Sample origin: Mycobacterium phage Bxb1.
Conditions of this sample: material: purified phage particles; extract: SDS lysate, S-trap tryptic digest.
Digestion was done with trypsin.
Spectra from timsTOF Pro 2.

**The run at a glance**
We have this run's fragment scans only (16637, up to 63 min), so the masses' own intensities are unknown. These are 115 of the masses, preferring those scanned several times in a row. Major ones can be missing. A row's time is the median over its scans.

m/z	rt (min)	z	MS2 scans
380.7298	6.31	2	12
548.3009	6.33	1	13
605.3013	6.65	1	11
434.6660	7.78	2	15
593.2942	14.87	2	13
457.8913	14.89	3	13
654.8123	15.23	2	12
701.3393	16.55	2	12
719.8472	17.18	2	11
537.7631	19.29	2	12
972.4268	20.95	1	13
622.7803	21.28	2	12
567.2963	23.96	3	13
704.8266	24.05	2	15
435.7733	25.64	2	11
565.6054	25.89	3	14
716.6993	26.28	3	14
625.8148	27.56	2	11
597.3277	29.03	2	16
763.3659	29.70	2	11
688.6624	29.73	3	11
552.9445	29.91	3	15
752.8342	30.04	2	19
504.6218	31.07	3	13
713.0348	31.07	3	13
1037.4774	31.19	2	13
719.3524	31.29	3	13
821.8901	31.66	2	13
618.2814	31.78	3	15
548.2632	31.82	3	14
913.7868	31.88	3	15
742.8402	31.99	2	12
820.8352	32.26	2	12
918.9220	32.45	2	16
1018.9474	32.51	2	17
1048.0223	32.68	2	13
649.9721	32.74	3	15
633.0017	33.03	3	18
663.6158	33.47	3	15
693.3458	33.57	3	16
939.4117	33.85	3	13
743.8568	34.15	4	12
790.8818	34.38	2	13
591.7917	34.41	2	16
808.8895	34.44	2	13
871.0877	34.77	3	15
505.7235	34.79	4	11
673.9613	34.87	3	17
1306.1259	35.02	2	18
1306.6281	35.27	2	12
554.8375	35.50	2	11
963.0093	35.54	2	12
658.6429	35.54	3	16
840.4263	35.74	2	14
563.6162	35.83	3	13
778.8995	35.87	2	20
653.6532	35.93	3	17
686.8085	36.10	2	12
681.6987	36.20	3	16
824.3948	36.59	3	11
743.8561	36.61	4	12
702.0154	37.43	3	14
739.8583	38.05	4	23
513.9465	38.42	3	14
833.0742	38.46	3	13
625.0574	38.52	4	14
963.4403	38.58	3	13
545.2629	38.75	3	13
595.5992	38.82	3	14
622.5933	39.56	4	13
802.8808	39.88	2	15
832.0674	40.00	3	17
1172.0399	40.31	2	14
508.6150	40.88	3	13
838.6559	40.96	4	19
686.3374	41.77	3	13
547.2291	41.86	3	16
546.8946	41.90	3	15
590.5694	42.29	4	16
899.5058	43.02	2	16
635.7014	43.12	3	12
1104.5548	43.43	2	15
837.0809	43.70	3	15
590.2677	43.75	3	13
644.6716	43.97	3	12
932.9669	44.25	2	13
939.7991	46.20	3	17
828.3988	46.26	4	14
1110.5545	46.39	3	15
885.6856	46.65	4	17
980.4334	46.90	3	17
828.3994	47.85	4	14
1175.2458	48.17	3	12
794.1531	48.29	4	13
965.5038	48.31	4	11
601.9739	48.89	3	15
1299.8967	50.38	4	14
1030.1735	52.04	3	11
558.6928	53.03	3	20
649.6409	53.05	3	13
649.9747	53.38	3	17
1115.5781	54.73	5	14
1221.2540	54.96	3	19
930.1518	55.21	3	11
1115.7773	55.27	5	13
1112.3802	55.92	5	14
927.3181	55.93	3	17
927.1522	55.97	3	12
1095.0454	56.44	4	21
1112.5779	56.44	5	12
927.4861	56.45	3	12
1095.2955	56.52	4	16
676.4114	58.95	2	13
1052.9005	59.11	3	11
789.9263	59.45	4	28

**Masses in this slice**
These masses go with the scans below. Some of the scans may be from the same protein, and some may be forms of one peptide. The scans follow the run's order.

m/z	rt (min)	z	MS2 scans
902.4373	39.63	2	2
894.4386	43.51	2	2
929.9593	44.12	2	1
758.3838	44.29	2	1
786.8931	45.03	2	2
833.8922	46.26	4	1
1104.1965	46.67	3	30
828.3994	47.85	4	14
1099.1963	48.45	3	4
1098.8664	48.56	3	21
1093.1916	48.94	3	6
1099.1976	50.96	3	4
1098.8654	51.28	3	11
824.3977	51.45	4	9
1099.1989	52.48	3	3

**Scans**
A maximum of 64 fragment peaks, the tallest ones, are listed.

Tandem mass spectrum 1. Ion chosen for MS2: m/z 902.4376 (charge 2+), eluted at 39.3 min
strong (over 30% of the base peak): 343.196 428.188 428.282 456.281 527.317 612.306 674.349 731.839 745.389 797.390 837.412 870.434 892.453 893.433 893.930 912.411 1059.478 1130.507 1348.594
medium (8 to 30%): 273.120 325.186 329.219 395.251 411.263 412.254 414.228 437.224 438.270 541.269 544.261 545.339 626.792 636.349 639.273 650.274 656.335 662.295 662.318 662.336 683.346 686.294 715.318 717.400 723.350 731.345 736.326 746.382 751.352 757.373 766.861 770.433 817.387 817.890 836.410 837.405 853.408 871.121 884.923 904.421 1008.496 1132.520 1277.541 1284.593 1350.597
Interpretation: VATAIAM[Oxidation]AFDNAALHGTN, probability 0.99
From: Major capsid protein (14, Q9B0A7)
What each peak is: y4 at 428.188, y5 at 541.269, y6 at 612.306, y7 at 683.346, y8 at 797.390, y9 at 912.411, y10 at 1059.478, y11 at 1130.507, y12 at 1277.541, y12^2+ at 639.273, y13 at 1348.594, y14^2+ at 731.345, y15^2+ at 766.861, y16^2+ at 817.387, b4 at 343.196, b5 at 456.281, b6 at 527.317, b7 at 674.349, b8 at 745.389, b9 at 892.453, b15^2+ at 757.373, b17^2+ at 836.410, y3-H2O at 273.120, y13-CH4SO at 1284.593, b4-H2O at 325.186, b5-H2O at 438.270, b7-H2O at 656.335, prec-CH4SO^2+ at 870.434, prec-H2O^2+ at 893.433, prec-NH3^2+ at 893.930, y16^2+ isotope at 817.890

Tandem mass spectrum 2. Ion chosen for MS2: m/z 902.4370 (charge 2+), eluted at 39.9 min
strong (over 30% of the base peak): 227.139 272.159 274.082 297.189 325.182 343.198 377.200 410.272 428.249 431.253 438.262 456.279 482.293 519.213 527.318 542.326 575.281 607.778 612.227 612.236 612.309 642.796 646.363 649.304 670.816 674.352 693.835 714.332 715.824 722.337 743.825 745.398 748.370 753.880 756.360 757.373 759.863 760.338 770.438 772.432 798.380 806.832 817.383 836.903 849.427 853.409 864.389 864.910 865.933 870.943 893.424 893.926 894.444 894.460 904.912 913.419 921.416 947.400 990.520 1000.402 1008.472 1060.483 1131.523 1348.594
The same precursor as scan 1. Recurring here: scan 1's b5, b6, b7, b8, b15^2+, y6, y13 and y16^2+.
Interpretation: VATAIAM[Oxidation]AFDNAALHGTN, probability 0.99
From: Major capsid protein (14, Q9B0A7)
What each peak is: y6 at 612.309, y13 at 1348.594, y16^2+ at 817.383, b3 at 272.159, b4 at 343.198, b5 at 456.279, b6 at 527.318, b7 at 674.352, b8 at 745.398, b15^2+ at 757.373, y14-H2O^2+ at 722.337, b4-H2O at 325.182, b15-H2O^2+ at 748.370, a7 at 646.363, prec-H2O^2+ at 893.424, prec-NH3^2+ at 893.926

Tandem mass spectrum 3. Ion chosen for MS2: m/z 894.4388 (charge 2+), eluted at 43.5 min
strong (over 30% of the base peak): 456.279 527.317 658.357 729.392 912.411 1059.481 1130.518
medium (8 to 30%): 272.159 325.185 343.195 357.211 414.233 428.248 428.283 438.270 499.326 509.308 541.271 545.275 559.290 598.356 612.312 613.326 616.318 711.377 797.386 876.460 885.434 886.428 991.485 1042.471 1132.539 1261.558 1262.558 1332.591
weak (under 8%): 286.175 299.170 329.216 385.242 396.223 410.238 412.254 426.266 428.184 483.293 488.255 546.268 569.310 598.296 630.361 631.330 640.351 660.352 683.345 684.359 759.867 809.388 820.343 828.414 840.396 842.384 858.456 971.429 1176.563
Compared with scan 2, this peptide measures about 16.00 Da lighter. Shared peaks include that scan's b3, b4, b5, b6 and y6. Shifted by that mass, divided by the ion's charge: that scan's b7 to 658.357, b8 to 729.392, y13 to 1332.591, y16^2+ to 809.388.
Interpretation: VATAIAMAFDNAALHGTN, probability 0.99
From: Major capsid protein (14, Q9B0A7)
What each peak is: y4 at 428.184, y5 at 541.271, y6 at 612.312, y7 at 683.345, y8 at 797.386, y9 at 912.411, y10 at 1059.481, y11 at 1130.518, y12 at 1261.558, y13 at 1332.591, y16^2+ at 809.388, b3 at 272.159, b4 at 343.195, b5 at 456.279, b6 at 527.317, b7 at 658.357, b8 at 729.392, b9 at 876.460, b10 at 991.485, b12 at 1176.563, b17^2+ at 828.414, b4-H2O at 325.185, b5-H2O at 438.270, b6-H2O at 509.308, b7-H2O at 640.351, b8-H2O at 711.377, b9-H2O at 858.456, a5 at 428.283, a7 at 630.361, prec-H2O^2+ at 885.434, TAI internal at 286.175, ATAI internal at 357.211, y12 isotope at 1262.558

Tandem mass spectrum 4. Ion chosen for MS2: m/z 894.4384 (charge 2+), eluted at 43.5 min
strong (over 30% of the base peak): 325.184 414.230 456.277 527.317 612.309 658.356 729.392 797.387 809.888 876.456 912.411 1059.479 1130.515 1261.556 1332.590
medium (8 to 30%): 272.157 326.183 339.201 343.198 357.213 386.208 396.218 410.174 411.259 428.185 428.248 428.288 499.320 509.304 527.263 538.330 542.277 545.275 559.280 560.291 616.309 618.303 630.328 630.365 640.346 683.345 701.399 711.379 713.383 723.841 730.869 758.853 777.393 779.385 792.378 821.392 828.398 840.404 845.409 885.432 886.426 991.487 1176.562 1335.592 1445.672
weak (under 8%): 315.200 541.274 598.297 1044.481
Same precursor as scan 3 and at about the same time. Shared peaks include scan 3's y6, y7, y8, y9, y10, y11, y12 and y13.
Interpretation: VATAIAMAFDNAALHGTN, probability 0.99
From: Major capsid protein (14, Q9B0A7)
What each peak is: y4 at 428.185, y5 at 541.274, y6 at 612.309, y7 at 683.345, y8 at 797.387, y9 at 912.411, y10 at 1059.479, y11 at 1130.515, y12 at 1261.556, y13 at 1332.590, y14 at 1445.672, y15^2+ at 758.853, b3 at 272.157, b4 at 343.198, b5 at 456.277, b6 at 527.317, b7 at 658.356, b8 at 729.392, b9 at 876.456, b10 at 991.487, b12 at 1176.562, b17^2+ at 828.398, y4-H2O at 410.174, y8-H2O at 779.385, b4-H2O at 325.184, b6-H2O at 509.304, b7-H2O at 640.346, b8-H2O at 711.379, a4 at 315.200, a6 at 499.320, a7 at 630.365, a8 at 701.399, prec-H2O^2+ at 885.432, ATAI internal at 357.213

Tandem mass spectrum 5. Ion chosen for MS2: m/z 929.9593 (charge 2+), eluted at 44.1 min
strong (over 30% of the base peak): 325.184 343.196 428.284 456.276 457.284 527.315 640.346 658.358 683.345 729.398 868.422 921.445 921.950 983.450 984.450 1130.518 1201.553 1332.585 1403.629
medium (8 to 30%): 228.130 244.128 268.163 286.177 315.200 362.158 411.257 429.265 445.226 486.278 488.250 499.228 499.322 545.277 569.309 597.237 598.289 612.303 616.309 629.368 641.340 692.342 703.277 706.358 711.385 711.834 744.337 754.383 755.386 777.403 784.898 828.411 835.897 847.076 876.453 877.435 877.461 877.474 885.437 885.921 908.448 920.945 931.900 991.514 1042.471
Relative to scan 3, the neutral mass is about 71.04 Da heavier. The peaks in common include scan 3's b4, b5, b6, b7, b8, b9 and b17^2+. Moved by the same mass: scan 3's y4 to 499.228 (y5 here), y5 to 612.303 (y6 here), y6 to 683.345 (y7 here), y7 to 754.383 (y8 here), y8 to 868.422 (y9 here).
Interpretation: VATAIAMAFDNAALHGTNA, probability 0.99
From: Major capsid protein (14, Q9B0A7)
What each peak is: y5 at 499.228, y6 at 612.303, y7 at 683.345, y8 at 754.383, y9 at 868.422, y10 at 983.450, y11 at 1130.518, y12 at 1201.553, y13 at 1332.585, y14 at 1403.629, b4 at 343.196, b5 at 456.276, b6 at 527.315, b7 at 658.358, b8 at 729.398, b9 at 876.453, b17^2+ at 828.411, b18^2+ at 885.437, y17-H2O^2+ at 835.897, b4-H2O at 325.184, b7-H2O at 640.346, b8-H2O at 711.385, a4 at 315.200, a5 at 428.284, a6 at 499.322, prec-H2O^2+ at 920.945, prec-NH3^2+ at 921.445, ATA internal at 244.128, TAI-H2O internal at 268.163, TAI internal at 286.177, prec-NH3^2+ isotope at 921.950, y10 isotope at 984.450

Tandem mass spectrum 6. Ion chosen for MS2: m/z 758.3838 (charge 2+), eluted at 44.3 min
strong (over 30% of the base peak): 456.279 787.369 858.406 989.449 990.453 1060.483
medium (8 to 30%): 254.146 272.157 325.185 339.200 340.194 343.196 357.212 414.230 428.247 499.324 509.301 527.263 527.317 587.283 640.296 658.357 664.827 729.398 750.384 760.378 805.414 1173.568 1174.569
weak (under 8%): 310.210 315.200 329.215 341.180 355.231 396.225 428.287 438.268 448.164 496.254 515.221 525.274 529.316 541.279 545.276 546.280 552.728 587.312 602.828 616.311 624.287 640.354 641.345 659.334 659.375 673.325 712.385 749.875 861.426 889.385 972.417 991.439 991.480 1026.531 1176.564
Compared with scan 4, this peptide measures about 272.11 Da lighter. The peaks in common include that scan's b3, b4, b5, b6, b7, b8, b10 and b12. Shifted by that mass: that scan's y6 to 340.194 (y3 here), y8 to 525.274 (y5 here), y9 to 640.296 (y6 here), y10 to 787.369 (y7 here), y11 to 858.406 (y8 here).
Interpretation: VATAIAMAFDNAALH, probability 0.99
From: Major capsid protein (14, Q9B0A7)
What each peak is: y3 at 340.194, y5 at 525.274, y6 at 640.296, y7 at 787.369, y8 at 858.406, y9 at 989.449, y10 at 1060.483, y11 at 1173.568, y11^2+ at 587.283, y13^2+ at 673.325, b3 at 272.157, b4 at 343.196, b5 at 456.279, b6 at 527.317, b7 at 658.357, b8 at 729.398, b10 at 991.480, b12 at 1176.564, y9-NH3 at 972.417, y13-NH3^2+ at 664.827, b3-H2O at 254.146, b4-H2O at 325.185, b5-H2O at 438.268, b6-H2O at 509.301, b7-H2O at 640.354, a4 at 315.200, a5 at 428.287, a6 at 499.324, prec-NH3^2+ at 749.875, ATAI internal at 357.212, y11 isotope at 1174.569

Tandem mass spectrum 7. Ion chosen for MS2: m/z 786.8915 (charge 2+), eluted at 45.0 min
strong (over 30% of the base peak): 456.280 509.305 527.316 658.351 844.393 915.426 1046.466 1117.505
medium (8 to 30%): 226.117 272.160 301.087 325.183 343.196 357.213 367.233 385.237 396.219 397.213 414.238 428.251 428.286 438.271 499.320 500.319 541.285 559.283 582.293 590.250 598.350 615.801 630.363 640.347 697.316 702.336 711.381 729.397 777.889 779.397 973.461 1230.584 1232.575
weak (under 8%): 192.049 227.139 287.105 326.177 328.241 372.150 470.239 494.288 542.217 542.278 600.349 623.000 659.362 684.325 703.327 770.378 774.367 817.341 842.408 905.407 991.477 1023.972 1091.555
Relative to scan 6, this peptide measures about 57.02 Da heavier. Shared peaks include that scan's b3, b4, b5, b6, b7, b8 and b10. Moved by the same mass: that scan's y3 to 397.213 (y4 here), y5 to 582.293 (y6 here), y6 to 697.316 (y7 here), y7 to 844.393 (y8 here), y8 to 915.426 (y9 here).
Interpretation: VATAIAMAFDNAALHG, probability 0.99
From: Major capsid protein (14, Q9B0A7)
What each peak is: y3 at 326.177, y4 at 397.213, y6 at 582.293, y7 at 697.316, y8 at 844.393, y9 at 915.426, y10 at 1046.466, y11 at 1117.505, y12 at 1230.584, y12^2+ at 615.801, b3 at 272.160, b4 at 343.196, b5 at 456.280, b6 at 527.316, b7 at 658.351, b8 at 729.397, b10 at 991.477, b4-H2O at 325.183, b5-H2O at 438.271, b6-H2O at 509.305, b7-H2O at 640.347, b8-H2O at 711.381, b10-H2O at 973.461, a5 at 428.286, a6 at 499.320, a7 at 630.363, prec-H2O^2+ at 777.889, ATAI internal at 357.213, DNAA internal at 372.150

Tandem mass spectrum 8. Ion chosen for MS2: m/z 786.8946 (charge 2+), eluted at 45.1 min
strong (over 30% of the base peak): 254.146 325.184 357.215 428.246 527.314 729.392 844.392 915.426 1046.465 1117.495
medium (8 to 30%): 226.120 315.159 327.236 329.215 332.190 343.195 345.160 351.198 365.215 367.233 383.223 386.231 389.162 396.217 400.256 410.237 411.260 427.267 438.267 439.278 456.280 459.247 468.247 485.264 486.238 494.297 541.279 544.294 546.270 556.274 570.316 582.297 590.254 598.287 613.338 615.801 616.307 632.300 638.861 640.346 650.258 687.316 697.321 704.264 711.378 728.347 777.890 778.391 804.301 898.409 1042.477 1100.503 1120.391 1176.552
The same precursor as scan 7 and at about the same time. Recurring here: scan 7's b8, y6, y7, y8, y9, y10, y11 and y12^2+.
Interpretation: VATAIAMAFDNAALHG, probability 0.99
From: Major capsid protein (14, Q9B0A7)
What each peak is: y6 at 582.297, y7 at 697.321, y8 at 844.392, y9 at 915.426, y10 at 1046.465, y11 at 1117.495, y12^2+ at 615.801, b4 at 343.195, b5 at 456.280, b6 at 527.314, b8 at 729.392, b12 at 1176.552, y9-NH3 at 898.409, y15-H2O^2+ at 728.347, b3-H2O at 254.146, b4-H2O at 325.184, b5-H2O at 438.267, b7-H2O at 640.346, b8-H2O at 711.378, prec-H2O^2+ at 777.890, y12^2+ isotope at 616.307, prec-H2O^2+ isotope at 778.391

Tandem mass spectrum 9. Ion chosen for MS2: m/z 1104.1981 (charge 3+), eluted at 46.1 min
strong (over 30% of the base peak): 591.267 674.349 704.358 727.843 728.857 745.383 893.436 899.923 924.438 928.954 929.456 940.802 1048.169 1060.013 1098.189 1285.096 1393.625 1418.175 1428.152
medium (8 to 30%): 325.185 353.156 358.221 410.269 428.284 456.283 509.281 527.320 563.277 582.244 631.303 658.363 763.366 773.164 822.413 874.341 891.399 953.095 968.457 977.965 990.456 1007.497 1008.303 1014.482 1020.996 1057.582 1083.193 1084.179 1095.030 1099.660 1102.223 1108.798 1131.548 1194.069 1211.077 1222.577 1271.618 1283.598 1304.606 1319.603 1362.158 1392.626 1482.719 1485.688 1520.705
Compared with scan 1, this peptide measures about 1506.71 Da heavier. Shared peaks include that scan's b5, b6, b7 and b8. Moved by the same mass, divided by the ion's charge: that scan's y12^2+ to 1392.626 (y26^2+ here).
Interpretation: VATAIAM[Oxidation]AFDNAALHGTNAPSAFQGYLDQSNK, probability 0.90
From: Major capsid protein (14, Q9B0A7)
What each peak is: y5 at 591.267, y6 at 704.358, y8 at 924.438, y13^2+ at 727.843, y14^2+ at 763.366, y20^2+ at 1060.013, y24^2+ at 1283.598, y26^2+ at 1392.626, y27^2+ at 1428.152, b5 at 456.283, b6 at 527.320, b7 at 674.349, b8 at 745.383, b10 at 1007.497, b18^2+ at 893.436, b19^2+ at 928.954, b21^2+ at 1020.996, b24^2+ at 1194.069, b25^2+ at 1222.577, b28^2+ at 1418.175, b4-H2O at 325.185, b20-H2O^2+ at 968.457, a5 at 428.284, prec-H2O^3+ at 1098.189, b19^2+ isotope at 929.456

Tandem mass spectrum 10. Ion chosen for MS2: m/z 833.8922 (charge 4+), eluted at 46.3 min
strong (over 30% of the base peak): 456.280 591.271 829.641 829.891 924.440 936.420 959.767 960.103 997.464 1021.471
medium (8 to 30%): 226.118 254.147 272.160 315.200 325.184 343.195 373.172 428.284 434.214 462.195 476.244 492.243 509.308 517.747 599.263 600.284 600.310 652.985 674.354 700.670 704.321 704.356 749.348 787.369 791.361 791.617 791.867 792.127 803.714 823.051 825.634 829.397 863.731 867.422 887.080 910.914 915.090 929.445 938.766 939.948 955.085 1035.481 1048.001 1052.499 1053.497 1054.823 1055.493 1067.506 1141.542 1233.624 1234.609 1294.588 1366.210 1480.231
Interpretation: VATAIAM[Oxidation]AFDNAALHGTNAPSAFQGYLDQSNK with a sodium ion in place of a proton (+21.982 Da); the site is not settled, probability 0.40
From: Major capsid protein (14, Q9B0A7), if the peptide is right
What each peak is: y4 at 476.244, y5 at 591.271, y6 at 704.356, y7 at 867.422, y7^2+ at 434.214, y8 at 924.440, y9 at 1052.499, y10^2+ at 600.284, y24^2+ at 1294.588, y25^3+ at 887.080, y27^3+ at 959.767, y28^3+ at 997.464, y30^3+ at 1054.823, b3 at 272.160, b4 at 343.195, b5 at 456.280, b7 at 674.354, b19^2+ at 939.948, b22^2+ at 1067.506, y9-NH3 at 1035.481, y9-H2O^2+ at 517.747, b3-H2O at 254.147, b4-H2O at 325.184, b6-H2O at 509.308, a4 at 315.200, a5 at 428.284, prec-H2O^4+ at 829.397, prec-NH3^4+ at 829.641, prec-NH3^4+ isotope at 829.891, y27^3+ isotope at 960.103, y9 isotope at 1053.497

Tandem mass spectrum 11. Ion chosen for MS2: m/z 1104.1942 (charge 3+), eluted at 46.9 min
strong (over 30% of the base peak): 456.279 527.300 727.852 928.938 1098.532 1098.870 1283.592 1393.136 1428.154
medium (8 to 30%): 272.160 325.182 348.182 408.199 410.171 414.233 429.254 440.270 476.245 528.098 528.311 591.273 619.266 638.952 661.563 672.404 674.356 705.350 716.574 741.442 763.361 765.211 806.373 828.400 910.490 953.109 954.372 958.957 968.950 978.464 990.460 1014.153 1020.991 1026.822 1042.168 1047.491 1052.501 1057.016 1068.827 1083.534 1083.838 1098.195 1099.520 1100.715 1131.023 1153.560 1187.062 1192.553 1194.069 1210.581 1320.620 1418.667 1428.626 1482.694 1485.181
Same precursor as scan 9. Recurring here: that scan's b19^2+, b21^2+, b24^2+, y5, y13^2+, y14^2+, y24^2+ and y27^2+.
Interpretation: VATAIAM[Oxidation]AFDNAALHGTNAPSAFQGYLDQSNK, probability 0.90
From: Major capsid protein (14, Q9B0A7)
What each peak is: y3 at 348.182, y4 at 476.245, y5 at 591.273, y9 at 1052.501, y13^2+ at 727.852, y14^2+ at 763.361, y24^2+ at 1283.592, y27^2+ at 1428.154, b3 at 272.160, b5 at 456.279, b7 at 674.356, b12 at 1192.553, b19^2+ at 928.938, b21^2+ at 1020.991, b24^2+ at 1194.069, y18-H2O^2+ at 958.957, b4-H2O at 325.182, b20-NH3^2+ at 968.950, b22-H2O^2+ at 1047.491, prec-H2O^3+ at 1098.195, prec-NH3^3+ at 1098.532, prec-NH3^3+ isotope at 1098.870

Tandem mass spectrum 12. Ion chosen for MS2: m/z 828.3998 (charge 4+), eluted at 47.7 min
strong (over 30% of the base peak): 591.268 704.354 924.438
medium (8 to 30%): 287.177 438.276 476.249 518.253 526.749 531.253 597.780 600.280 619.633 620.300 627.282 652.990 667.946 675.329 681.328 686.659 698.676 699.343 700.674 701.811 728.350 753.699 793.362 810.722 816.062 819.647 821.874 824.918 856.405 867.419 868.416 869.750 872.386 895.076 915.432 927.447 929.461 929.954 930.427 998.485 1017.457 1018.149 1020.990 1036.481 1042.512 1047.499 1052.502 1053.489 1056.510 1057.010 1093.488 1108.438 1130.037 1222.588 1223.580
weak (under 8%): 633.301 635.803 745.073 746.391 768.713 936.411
The same neutral mass as scan 9, at another charge, but 2 min later. The peaks in common include that scan's b21^2+, b25^2+, y5, y6 and y8.
Interpretation: VATAIAM[Oxidation]AFDNAALHGTNAPSAFQGYLDQSNK, probability 0.90
From: Major capsid protein (14, Q9B0A7)
What each peak is: y4 at 476.249, y5 at 591.268, y6 at 704.354, y7 at 867.419, y8 at 924.438, y9 at 1052.502, y9^2+ at 526.749, y10^2+ at 600.280, y11^2+ at 635.803, y22^3+ at 768.713, y30^3+ at 1047.499, b21^2+ at 1020.990, b22^2+ at 1056.510, b23^2+ at 1130.037, b25^2+ at 1222.588, y11-NH3^2+ at 627.282, b5-H2O at 438.276, PSAFQ internal at 531.253, b22^2+ isotope at 1057.010

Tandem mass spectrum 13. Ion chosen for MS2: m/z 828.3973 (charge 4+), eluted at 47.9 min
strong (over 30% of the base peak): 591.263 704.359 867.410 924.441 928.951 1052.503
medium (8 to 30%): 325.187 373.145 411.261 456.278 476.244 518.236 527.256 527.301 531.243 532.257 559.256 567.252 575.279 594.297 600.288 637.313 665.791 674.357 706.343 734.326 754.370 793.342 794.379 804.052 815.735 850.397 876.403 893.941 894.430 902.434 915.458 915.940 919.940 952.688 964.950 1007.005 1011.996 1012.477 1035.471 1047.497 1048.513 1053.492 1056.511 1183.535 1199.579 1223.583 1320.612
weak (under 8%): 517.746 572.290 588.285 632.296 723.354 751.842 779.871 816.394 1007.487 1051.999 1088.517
Same neutral mass as scan 11, at another charge. The peaks in common include scan 11's b5, b7, b19^2+, y4, y5 and y9.
Interpretation: VATAIAM[Oxidation]AFDNAALHGTNAPSAFQGYLDQSNK, probability 0.90
From: Major capsid protein (14, Q9B0A7)
What each peak is: y4 at 476.244, y5 at 591.263, y6 at 704.359, y7 at 867.410, y8 at 924.441, y9 at 1052.503, y10 at 1199.579, y10^2+ at 600.288, y30^3+ at 1047.497, b5 at 456.278, b7 at 674.357, b10 at 1007.487, b19^2+ at 928.951, b22^2+ at 1056.511, y7-NH3 at 850.397, y9-NH3 at 1035.471, y9-H2O^2+ at 517.746, y9-NH3^2+ at 518.236, y14-H2O^2+ at 754.370, b4-H2O at 325.187, b19-H2O^2+ at 919.940, b21-H2O^2+ at 1011.996, b21-NH3^2+ at 1012.477

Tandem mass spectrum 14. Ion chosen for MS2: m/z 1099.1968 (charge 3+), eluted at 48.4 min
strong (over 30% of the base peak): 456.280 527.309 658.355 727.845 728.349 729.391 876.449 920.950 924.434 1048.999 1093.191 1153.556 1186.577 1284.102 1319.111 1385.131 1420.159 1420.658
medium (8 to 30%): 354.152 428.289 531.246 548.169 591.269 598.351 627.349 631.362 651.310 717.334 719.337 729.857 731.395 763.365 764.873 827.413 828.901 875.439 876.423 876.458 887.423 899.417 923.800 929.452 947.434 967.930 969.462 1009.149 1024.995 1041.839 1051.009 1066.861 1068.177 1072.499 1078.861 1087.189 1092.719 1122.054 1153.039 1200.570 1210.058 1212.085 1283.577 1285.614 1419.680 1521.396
Interpretation: VATAIAMAFDNAALHGTNAPSAFQGYLDQSNK at M+1, probability 0.85
From: Major capsid protein (14, Q9B0A7)
What each peak is: y5 at 591.269, y8 at 924.434, y13^2+ at 727.845, y14^2+ at 763.365, y17^2+ at 899.417, y23^2+ at 1210.058, y25^2+ at 1319.111, y27^2+ at 1420.159, b5 at 456.280, b6 at 527.309, b7 at 658.355, b8 at 729.391, b9 at 876.458, b19^2+ at 920.950, b23^2+ at 1122.054, y13-NH3^2+ at 719.337, y20-H2O^2+ at 1051.009, b18-H2O^2+ at 876.423, prec-NH3^3+ at 1093.191, y13^2+ isotope at 728.349, y27^2+ isotope at 1420.658

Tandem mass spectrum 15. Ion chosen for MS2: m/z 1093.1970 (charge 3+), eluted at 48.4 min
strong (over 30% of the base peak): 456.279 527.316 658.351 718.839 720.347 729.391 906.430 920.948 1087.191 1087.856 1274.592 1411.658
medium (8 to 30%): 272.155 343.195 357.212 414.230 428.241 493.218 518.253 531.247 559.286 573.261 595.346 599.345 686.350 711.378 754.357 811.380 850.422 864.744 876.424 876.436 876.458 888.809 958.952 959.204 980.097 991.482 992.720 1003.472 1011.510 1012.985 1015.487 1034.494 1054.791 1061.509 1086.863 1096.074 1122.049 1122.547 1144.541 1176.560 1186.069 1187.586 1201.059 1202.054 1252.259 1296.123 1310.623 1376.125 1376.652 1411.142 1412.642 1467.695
Interpretation: unidentified

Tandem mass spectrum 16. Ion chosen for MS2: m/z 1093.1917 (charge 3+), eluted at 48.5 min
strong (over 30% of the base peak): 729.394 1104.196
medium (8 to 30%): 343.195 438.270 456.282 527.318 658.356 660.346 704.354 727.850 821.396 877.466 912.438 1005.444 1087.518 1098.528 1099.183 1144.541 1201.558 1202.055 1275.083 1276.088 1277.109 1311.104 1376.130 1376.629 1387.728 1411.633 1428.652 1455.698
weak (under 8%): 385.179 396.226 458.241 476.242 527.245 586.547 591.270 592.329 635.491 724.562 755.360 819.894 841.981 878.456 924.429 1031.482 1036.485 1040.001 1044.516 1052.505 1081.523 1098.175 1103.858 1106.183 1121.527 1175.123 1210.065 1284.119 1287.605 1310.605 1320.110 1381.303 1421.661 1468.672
Interpretation: VATAIAMAFDN[Ammonia-loss]AALHGTNAPSAFQGYLDQSNK, probability 0.20; alternatively VATAIAMAFDNAALHGTN[Ammonia-loss]APSAFQGYLDQSNK, probability 0.10
The fragments leave the site open.
From: Major capsid protein (14, Q9B0A7), if the peptide is right
What each peak is, assuming the first: y4 at 476.242, y5 at 591.270, y6 at 704.354, y8 at 924.429, y9 at 1052.505, y13^2+ at 727.850, y23^2+ at 1201.558, y24^2+ at 1275.083, y25^2+ at 1310.605, y26^2+ at 1376.130, y27^2+ at 1411.633, y30^3+ at 1036.485, b4 at 343.195, b5 at 456.282, b6 at 527.318, b7 at 658.356, b8 at 729.394, b17^2+ at 819.894, b19^2+ at 912.438, b22^2+ at 1040.001, b26^2+ at 1287.605, y4-H2O at 458.241, b5-H2O at 438.270, b22-NH3^2+ at 1031.482, prec-NH3^3+ at 1087.518, y23^2+ isotope at 1202.055, y26^2+ isotope at 1376.629

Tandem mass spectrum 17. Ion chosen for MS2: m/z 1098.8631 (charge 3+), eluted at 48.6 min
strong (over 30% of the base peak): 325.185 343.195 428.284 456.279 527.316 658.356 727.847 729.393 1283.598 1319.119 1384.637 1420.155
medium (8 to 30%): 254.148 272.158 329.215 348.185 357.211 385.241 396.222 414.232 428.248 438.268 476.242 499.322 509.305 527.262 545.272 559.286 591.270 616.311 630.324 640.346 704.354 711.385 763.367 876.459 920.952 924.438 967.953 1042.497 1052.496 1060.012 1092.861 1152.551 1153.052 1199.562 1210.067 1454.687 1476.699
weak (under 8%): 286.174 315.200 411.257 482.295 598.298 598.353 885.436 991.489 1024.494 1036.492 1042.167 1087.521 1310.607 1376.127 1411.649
Compared with scan 13, this peptide measures about 15.99 Da lighter. Shared peaks include scan 13's b5, y4, y5, y6, y8, y9 and y10. Shifted by that mass, divided by the ion's charge: that scan's b7 to 658.356, b10 to 991.489, b19^2+ to 920.952, y30^3+ to 1042.167.
Interpretation: VATAIAMAFDNAALHGTNAPSAFQGYLDQSNK, probability 0.99
From: Major capsid protein (14, Q9B0A7)
What each peak is: y3 at 348.185, y4 at 476.242, y5 at 591.270, y6 at 704.354, y8 at 924.438, y9 at 1052.496, y10 at 1199.562, y13 at 1454.687, y13^2+ at 727.847, y14^2+ at 763.367, y18^2+ at 967.953, y19^2+ at 1024.494, y20^2+ at 1060.012, y22^2+ at 1152.551, y23^2+ at 1210.067, y24^2+ at 1283.598, y25^2+ at 1319.119, y26^2+ at 1384.637, y27^2+ at 1420.155, y28^2+ at 1476.699, y30^3+ at 1042.167, b3 at 272.158, b4 at 343.195, b5 at 456.279, b6 at 527.316, b7 at 658.356, b8 at 729.393, b9 at 876.459, b10 at 991.489, b18^2+ at 885.436, b19^2+ at 920.952, y25-NH3^2+ at 1310.607, y26-NH3^2+ at 1376.127, y27-NH3^2+ at 1411.649, b3-H2O at 254.148, b4-H2O at 325.185, b5-H2O at 438.268, b6-H2O at 509.305, b7-H2O at 640.346, b8-H2O at 711.385, b11-H2O at 1087.521, a4 at 315.200, a5 at 428.284, a6 at 499.322, prec-H2O^3+ at 1092.861, TAI internal at 286.174, ATAI internal at 357.211, y30^3+ isotope at 1042.497, y22^2+ isotope at 1153.052

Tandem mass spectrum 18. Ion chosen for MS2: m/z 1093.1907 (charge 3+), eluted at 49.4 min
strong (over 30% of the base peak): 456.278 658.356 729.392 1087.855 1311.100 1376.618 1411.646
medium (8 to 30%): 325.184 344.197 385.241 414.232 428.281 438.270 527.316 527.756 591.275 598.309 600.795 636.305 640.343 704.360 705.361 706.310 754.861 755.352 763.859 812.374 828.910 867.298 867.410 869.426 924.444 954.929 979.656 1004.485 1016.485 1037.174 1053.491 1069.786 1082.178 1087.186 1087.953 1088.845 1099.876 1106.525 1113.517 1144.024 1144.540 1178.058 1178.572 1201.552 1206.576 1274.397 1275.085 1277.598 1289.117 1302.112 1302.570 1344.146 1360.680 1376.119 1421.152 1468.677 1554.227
Interpretation: VATAIAMAFDNAALHGTN[Ammonia-loss]APSAFQGYLDQSNK, probability 0.20; alternatively VATAIAMAFDN[Ammonia-loss]AALHGTNAPSAFQGYLDQSNK, probability 0.10; alternatively VATAIAMAFDNAALHGTNAPSAFQ[Ammonia-loss]GYLDQSNK, probability 0.05
The fragments leave the site open.
From: Major capsid protein (14, Q9B0A7), if the peptide is right
What each peak is, assuming the first: y5 at 591.275, y6 at 704.360, y7 at 867.410, y8 at 924.444, y22^2+ at 1144.024, y23^2+ at 1201.552, y24^2+ at 1275.085, y26^2+ at 1376.119, y27^2+ at 1411.646, y30^2+ at 1554.227, b5 at 456.278, b6 at 527.316, b7 at 658.356, b8 at 729.392, b14 at 1360.680, b21^2+ at 1004.485, b23^2+ at 1113.517, b27^2+ at 1344.146, y14-NH3^2+ at 754.861, y25-NH3^2+ at 1302.112, b4-H2O at 325.184, b5-H2O at 438.270, b7-H2O at 640.343, prec-H2O^3+ at 1087.186, y26^2+ isotope at 1376.618

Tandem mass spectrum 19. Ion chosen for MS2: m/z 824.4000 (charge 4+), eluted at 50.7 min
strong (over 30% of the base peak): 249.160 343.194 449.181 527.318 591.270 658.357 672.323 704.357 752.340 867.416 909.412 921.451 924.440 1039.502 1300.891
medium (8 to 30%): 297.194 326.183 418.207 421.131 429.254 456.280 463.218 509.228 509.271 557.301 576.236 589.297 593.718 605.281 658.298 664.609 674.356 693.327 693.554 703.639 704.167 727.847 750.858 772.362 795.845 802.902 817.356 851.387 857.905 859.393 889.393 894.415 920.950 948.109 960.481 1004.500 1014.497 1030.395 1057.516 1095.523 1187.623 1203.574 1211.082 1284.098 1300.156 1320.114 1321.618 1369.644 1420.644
The same neutral mass as scan 17, in a different charge state, but 2 min later. The peaks in common include that scan's b5, b6, b7, b19^2+, y5, y6, y8 and y13^2+.
Interpretation: VATAIAMAFDNAALHGTNAPSAFQGYLDQSNK, probability 0.90
From: Major capsid protein (14, Q9B0A7)
What each peak is: y5 at 591.270, y6 at 704.357, y7 at 867.416, y8 at 924.440, y13^2+ at 727.847, y21^2+ at 1095.523, b4 at 343.194, b5 at 456.280, b6 at 527.318, b7 at 658.357, b19^2+ at 920.950, b20-H2O^2+ at 960.481, b22-H2O^2+ at 1039.502, b19^2+ isotope at 921.451

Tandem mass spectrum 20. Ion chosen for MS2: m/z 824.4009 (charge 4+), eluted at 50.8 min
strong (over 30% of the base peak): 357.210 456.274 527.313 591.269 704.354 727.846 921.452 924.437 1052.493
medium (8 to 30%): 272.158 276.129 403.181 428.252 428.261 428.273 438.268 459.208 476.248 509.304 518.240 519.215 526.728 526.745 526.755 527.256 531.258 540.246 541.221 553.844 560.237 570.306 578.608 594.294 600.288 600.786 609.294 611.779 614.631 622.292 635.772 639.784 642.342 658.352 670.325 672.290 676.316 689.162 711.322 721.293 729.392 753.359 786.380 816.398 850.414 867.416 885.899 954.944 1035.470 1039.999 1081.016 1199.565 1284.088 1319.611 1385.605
Same precursor as scan 19 and at about the same time. Shared peaks include that scan's b5, b6, b7, y5, y6, y7, y8 and y13^2+.
Interpretation: VATAIAMAFDNAALHGTNAPSAFQGYLDQSNK, probability 0.90
From: Major capsid protein (14, Q9B0A7)
What each peak is: y4 at 476.248, y5 at 591.269, y6 at 704.354, y7 at 867.416, y8 at 924.437, y9 at 1052.493, y9^2+ at 526.755, y10 at 1199.565, y10^2+ at 600.288, y13^2+ at 727.846, b3 at 272.158, b5 at 456.274, b6 at 527.313, b7 at 658.352, b8 at 729.392, y9-NH3 at 1035.470, y9-NH3^2+ at 518.240, b5-H2O at 438.268, b6-H2O at 509.304, b22-NH3^2+ at 1039.999, ATAI internal at 357.210

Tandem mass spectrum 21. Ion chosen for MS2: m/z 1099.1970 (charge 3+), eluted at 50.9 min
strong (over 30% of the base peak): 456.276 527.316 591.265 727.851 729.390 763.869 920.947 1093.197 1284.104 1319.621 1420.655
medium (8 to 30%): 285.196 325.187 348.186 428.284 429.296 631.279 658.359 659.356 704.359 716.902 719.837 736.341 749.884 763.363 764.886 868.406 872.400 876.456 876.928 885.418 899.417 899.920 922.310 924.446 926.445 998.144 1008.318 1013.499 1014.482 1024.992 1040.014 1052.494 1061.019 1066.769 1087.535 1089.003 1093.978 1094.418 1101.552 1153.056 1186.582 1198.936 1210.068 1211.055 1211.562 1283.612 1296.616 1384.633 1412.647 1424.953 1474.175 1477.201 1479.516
Against scan 20, the neutral mass is about 0.99 Da heavier. Shared peaks include scan 20's b6, b7, b8, y5, y6, y8, y9 and y13^2+.
Interpretation: VATAIAMAFDNAALHGTN[Deamidated]APSAFQGYLDQSNK, probability 0.80; alternatively VATAIAMAFDN[Deamidated]AALHGTNAPSAFQGYLDQSNK, probability 0.10
The fragments leave the site open.
From: Major capsid protein (14, Q9B0A7)
What each peak is, assuming the first: y3 at 348.186, y5 at 591.265, y6 at 704.359, y8 at 924.446, y9 at 1052.494, y13^2+ at 727.851, y14^2+ at 763.363, y17^2+ at 899.920, y19^2+ at 1024.992, y22^2+ at 1153.056, y24^2+ at 1284.104, y25^2+ at 1319.621, y27^2+ at 1420.655, y28^2+ at 1477.201, b5 at 456.276, b6 at 527.316, b7 at 658.359, b8 at 729.390, b9 at 876.456, b21^2+ at 1013.499, b24^2+ at 1186.582, b26^2+ at 1296.616, b4-H2O at 325.187, b11-H2O at 1087.535, b18-H2O^2+ at 876.928, b22-H2O^2+ at 1040.014, prec-H2O^3+ at 1093.197

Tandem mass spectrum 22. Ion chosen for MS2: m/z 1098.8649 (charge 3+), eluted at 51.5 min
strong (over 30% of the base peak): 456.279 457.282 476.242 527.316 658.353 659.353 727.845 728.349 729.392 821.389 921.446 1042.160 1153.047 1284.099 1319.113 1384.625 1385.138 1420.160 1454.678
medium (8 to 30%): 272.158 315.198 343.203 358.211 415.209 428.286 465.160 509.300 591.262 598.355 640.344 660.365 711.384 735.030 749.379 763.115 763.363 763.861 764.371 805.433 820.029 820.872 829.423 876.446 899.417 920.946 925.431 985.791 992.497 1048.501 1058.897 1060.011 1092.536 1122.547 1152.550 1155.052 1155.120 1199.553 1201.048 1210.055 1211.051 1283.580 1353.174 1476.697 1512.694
Same neutral mass as scan 20, at another charge. Shared peaks include that scan's b5, b6, b7, b8, y4, y5, y10 and y13^2+.
Interpretation: VATAIAMAFDNAALHGTNAPSAFQGYLDQSNK, probability 0.90
From: Major capsid protein (14, Q9B0A7)
What each peak is: y4 at 476.242, y5 at 591.262, y10 at 1199.553, y13 at 1454.678, y13^2+ at 727.845, y14^2+ at 763.363, y17^2+ at 899.417, y20^2+ at 1060.011, y22^2+ at 1152.550, y23^2+ at 1210.055, y24^2+ at 1283.580, y25^2+ at 1319.113, y26^2+ at 1384.625, y27^2+ at 1420.160, y28^2+ at 1476.697, y30^3+ at 1042.160, b3 at 272.158, b4 at 343.203, b5 at 456.279, b6 at 527.316, b7 at 658.353, b8 at 729.392, b9 at 876.446, b15^2+ at 749.379, b19^2+ at 920.946, b22^2+ at 1048.501, y23-H2O^2+ at 1201.048, b6-H2O at 509.300, b7-H2O at 640.344, b8-H2O at 711.384, a5 at 428.286, y13^2+ isotope at 728.349, y14^2+ isotope at 763.861, y22^2+ isotope at 1153.047, y26^2+ isotope at 1385.138

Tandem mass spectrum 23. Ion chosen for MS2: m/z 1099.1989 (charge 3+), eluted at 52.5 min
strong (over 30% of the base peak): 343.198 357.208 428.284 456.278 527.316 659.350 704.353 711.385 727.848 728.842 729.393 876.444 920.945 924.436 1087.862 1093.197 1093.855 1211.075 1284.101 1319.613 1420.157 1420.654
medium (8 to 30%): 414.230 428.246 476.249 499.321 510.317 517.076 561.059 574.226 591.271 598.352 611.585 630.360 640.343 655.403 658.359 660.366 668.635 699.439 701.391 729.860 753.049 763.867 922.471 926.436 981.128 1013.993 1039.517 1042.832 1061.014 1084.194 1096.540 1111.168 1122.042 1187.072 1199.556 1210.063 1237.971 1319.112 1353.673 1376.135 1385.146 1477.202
Interpretation: VATAIAMAFDNAALHGTNAPSAFQGYLDQSNK at M+1, probability 0.80
From: Major capsid protein (14, Q9B0A7), if the peptide is right
What each peak is: y4 at 476.249, y5 at 591.271, y6 at 704.353, y8 at 924.436, y10 at 1199.556, y13^2+ at 727.848, y23^2+ at 1210.063, y25^2+ at 1319.112, y27^2+ at 1420.157, b4 at 343.198, b5 at 456.278, b6 at 527.316, b7 at 658.359, b8 at 729.393, b19^2+ at 920.945, b23^2+ at 1122.042, y26-NH3^2+ at 1376.135, b7-H2O at 640.343, b8-H2O at 711.385, b22-H2O^2+ at 1039.517, a5 at 428.284, a6 at 499.321, a7 at 630.360, prec-NH3^3+ at 1093.197, y25^2+ isotope at 1319.613, y27^2+ isotope at 1420.654

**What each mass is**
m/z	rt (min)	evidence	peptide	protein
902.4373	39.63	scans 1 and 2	VATAIAM[Oxidation]AFDNAALHGTN	Major capsid protein (Q9B0A7)
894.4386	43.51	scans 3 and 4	VATAIAMAFDNAALHGTN	Major capsid protein (Q9B0A7)
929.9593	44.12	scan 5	VATAIAMAFDNAALHGTNA	Major capsid protein (Q9B0A7)
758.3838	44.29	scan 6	VATAIAMAFDNAALH	Major capsid protein (Q9B0A7)
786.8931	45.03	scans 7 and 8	VATAIAMAFDNAALHG	Major capsid protein (Q9B0A7)
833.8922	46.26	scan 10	VATAIAM[Oxidation]AFDNAALHGTNAPSAFQGYLDQSNK and a sodium ion in place of a proton (+21.982 Da), position not fixed by the fragments (only a guess)	Major capsid protein (Q9B0A7), if the peptide is right
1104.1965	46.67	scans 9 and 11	VATAIAM[Oxidation]AFDNAALHGTNAPSAFQGYLDQSNK	Major capsid protein (Q9B0A7)
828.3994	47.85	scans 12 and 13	VATAIAM[Oxidation]AFDNAALHGTNAPSAFQGYLDQSNK	Major capsid protein (Q9B0A7)
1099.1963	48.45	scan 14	VATAIAMAFDNAALHGTNAPSAFQGYLDQSNK at M+1	Major capsid protein (Q9B0A7)
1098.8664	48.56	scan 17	VATAIAMAFDNAALHGTNAPSAFQGYLDQSNK	Major capsid protein (Q9B0A7)
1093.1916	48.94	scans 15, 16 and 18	VATAIAMAFDN[Ammonia-loss]AALHGTNAPSAFQGYLDQSNK (only a guess)	Major capsid protein (Q9B0A7), if the peptide is right
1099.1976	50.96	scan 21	VATAIAMAFDNAALHGTN[Deamidated]APSAFQGYLDQSNK (site uncertain)	Major capsid protein (Q9B0A7)
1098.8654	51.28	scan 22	VATAIAMAFDNAALHGTNAPSAFQGYLDQSNK	Major capsid protein (Q9B0A7)
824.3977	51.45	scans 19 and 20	VATAIAMAFDNAALHGTNAPSAFQGYLDQSNK	Major capsid protein (Q9B0A7)
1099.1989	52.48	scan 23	VATAIAMAFDNAALHGTNAPSAFQGYLDQSNK at M+1 (uncertain)	Major capsid protein (Q9B0A7), if the peptide is right

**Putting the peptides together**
- Scans 1, 2, 3, 4, 5, 6, 7, 8, 9, 11, 12, 13, 14, 17, 19, 20, 21 and 22: 5 peptides of Major capsid protein (14, Q9B0A7). These scans cover residues 117-148 of its 397 residues. Scans 10, 16, 18 and 23 may belong here too.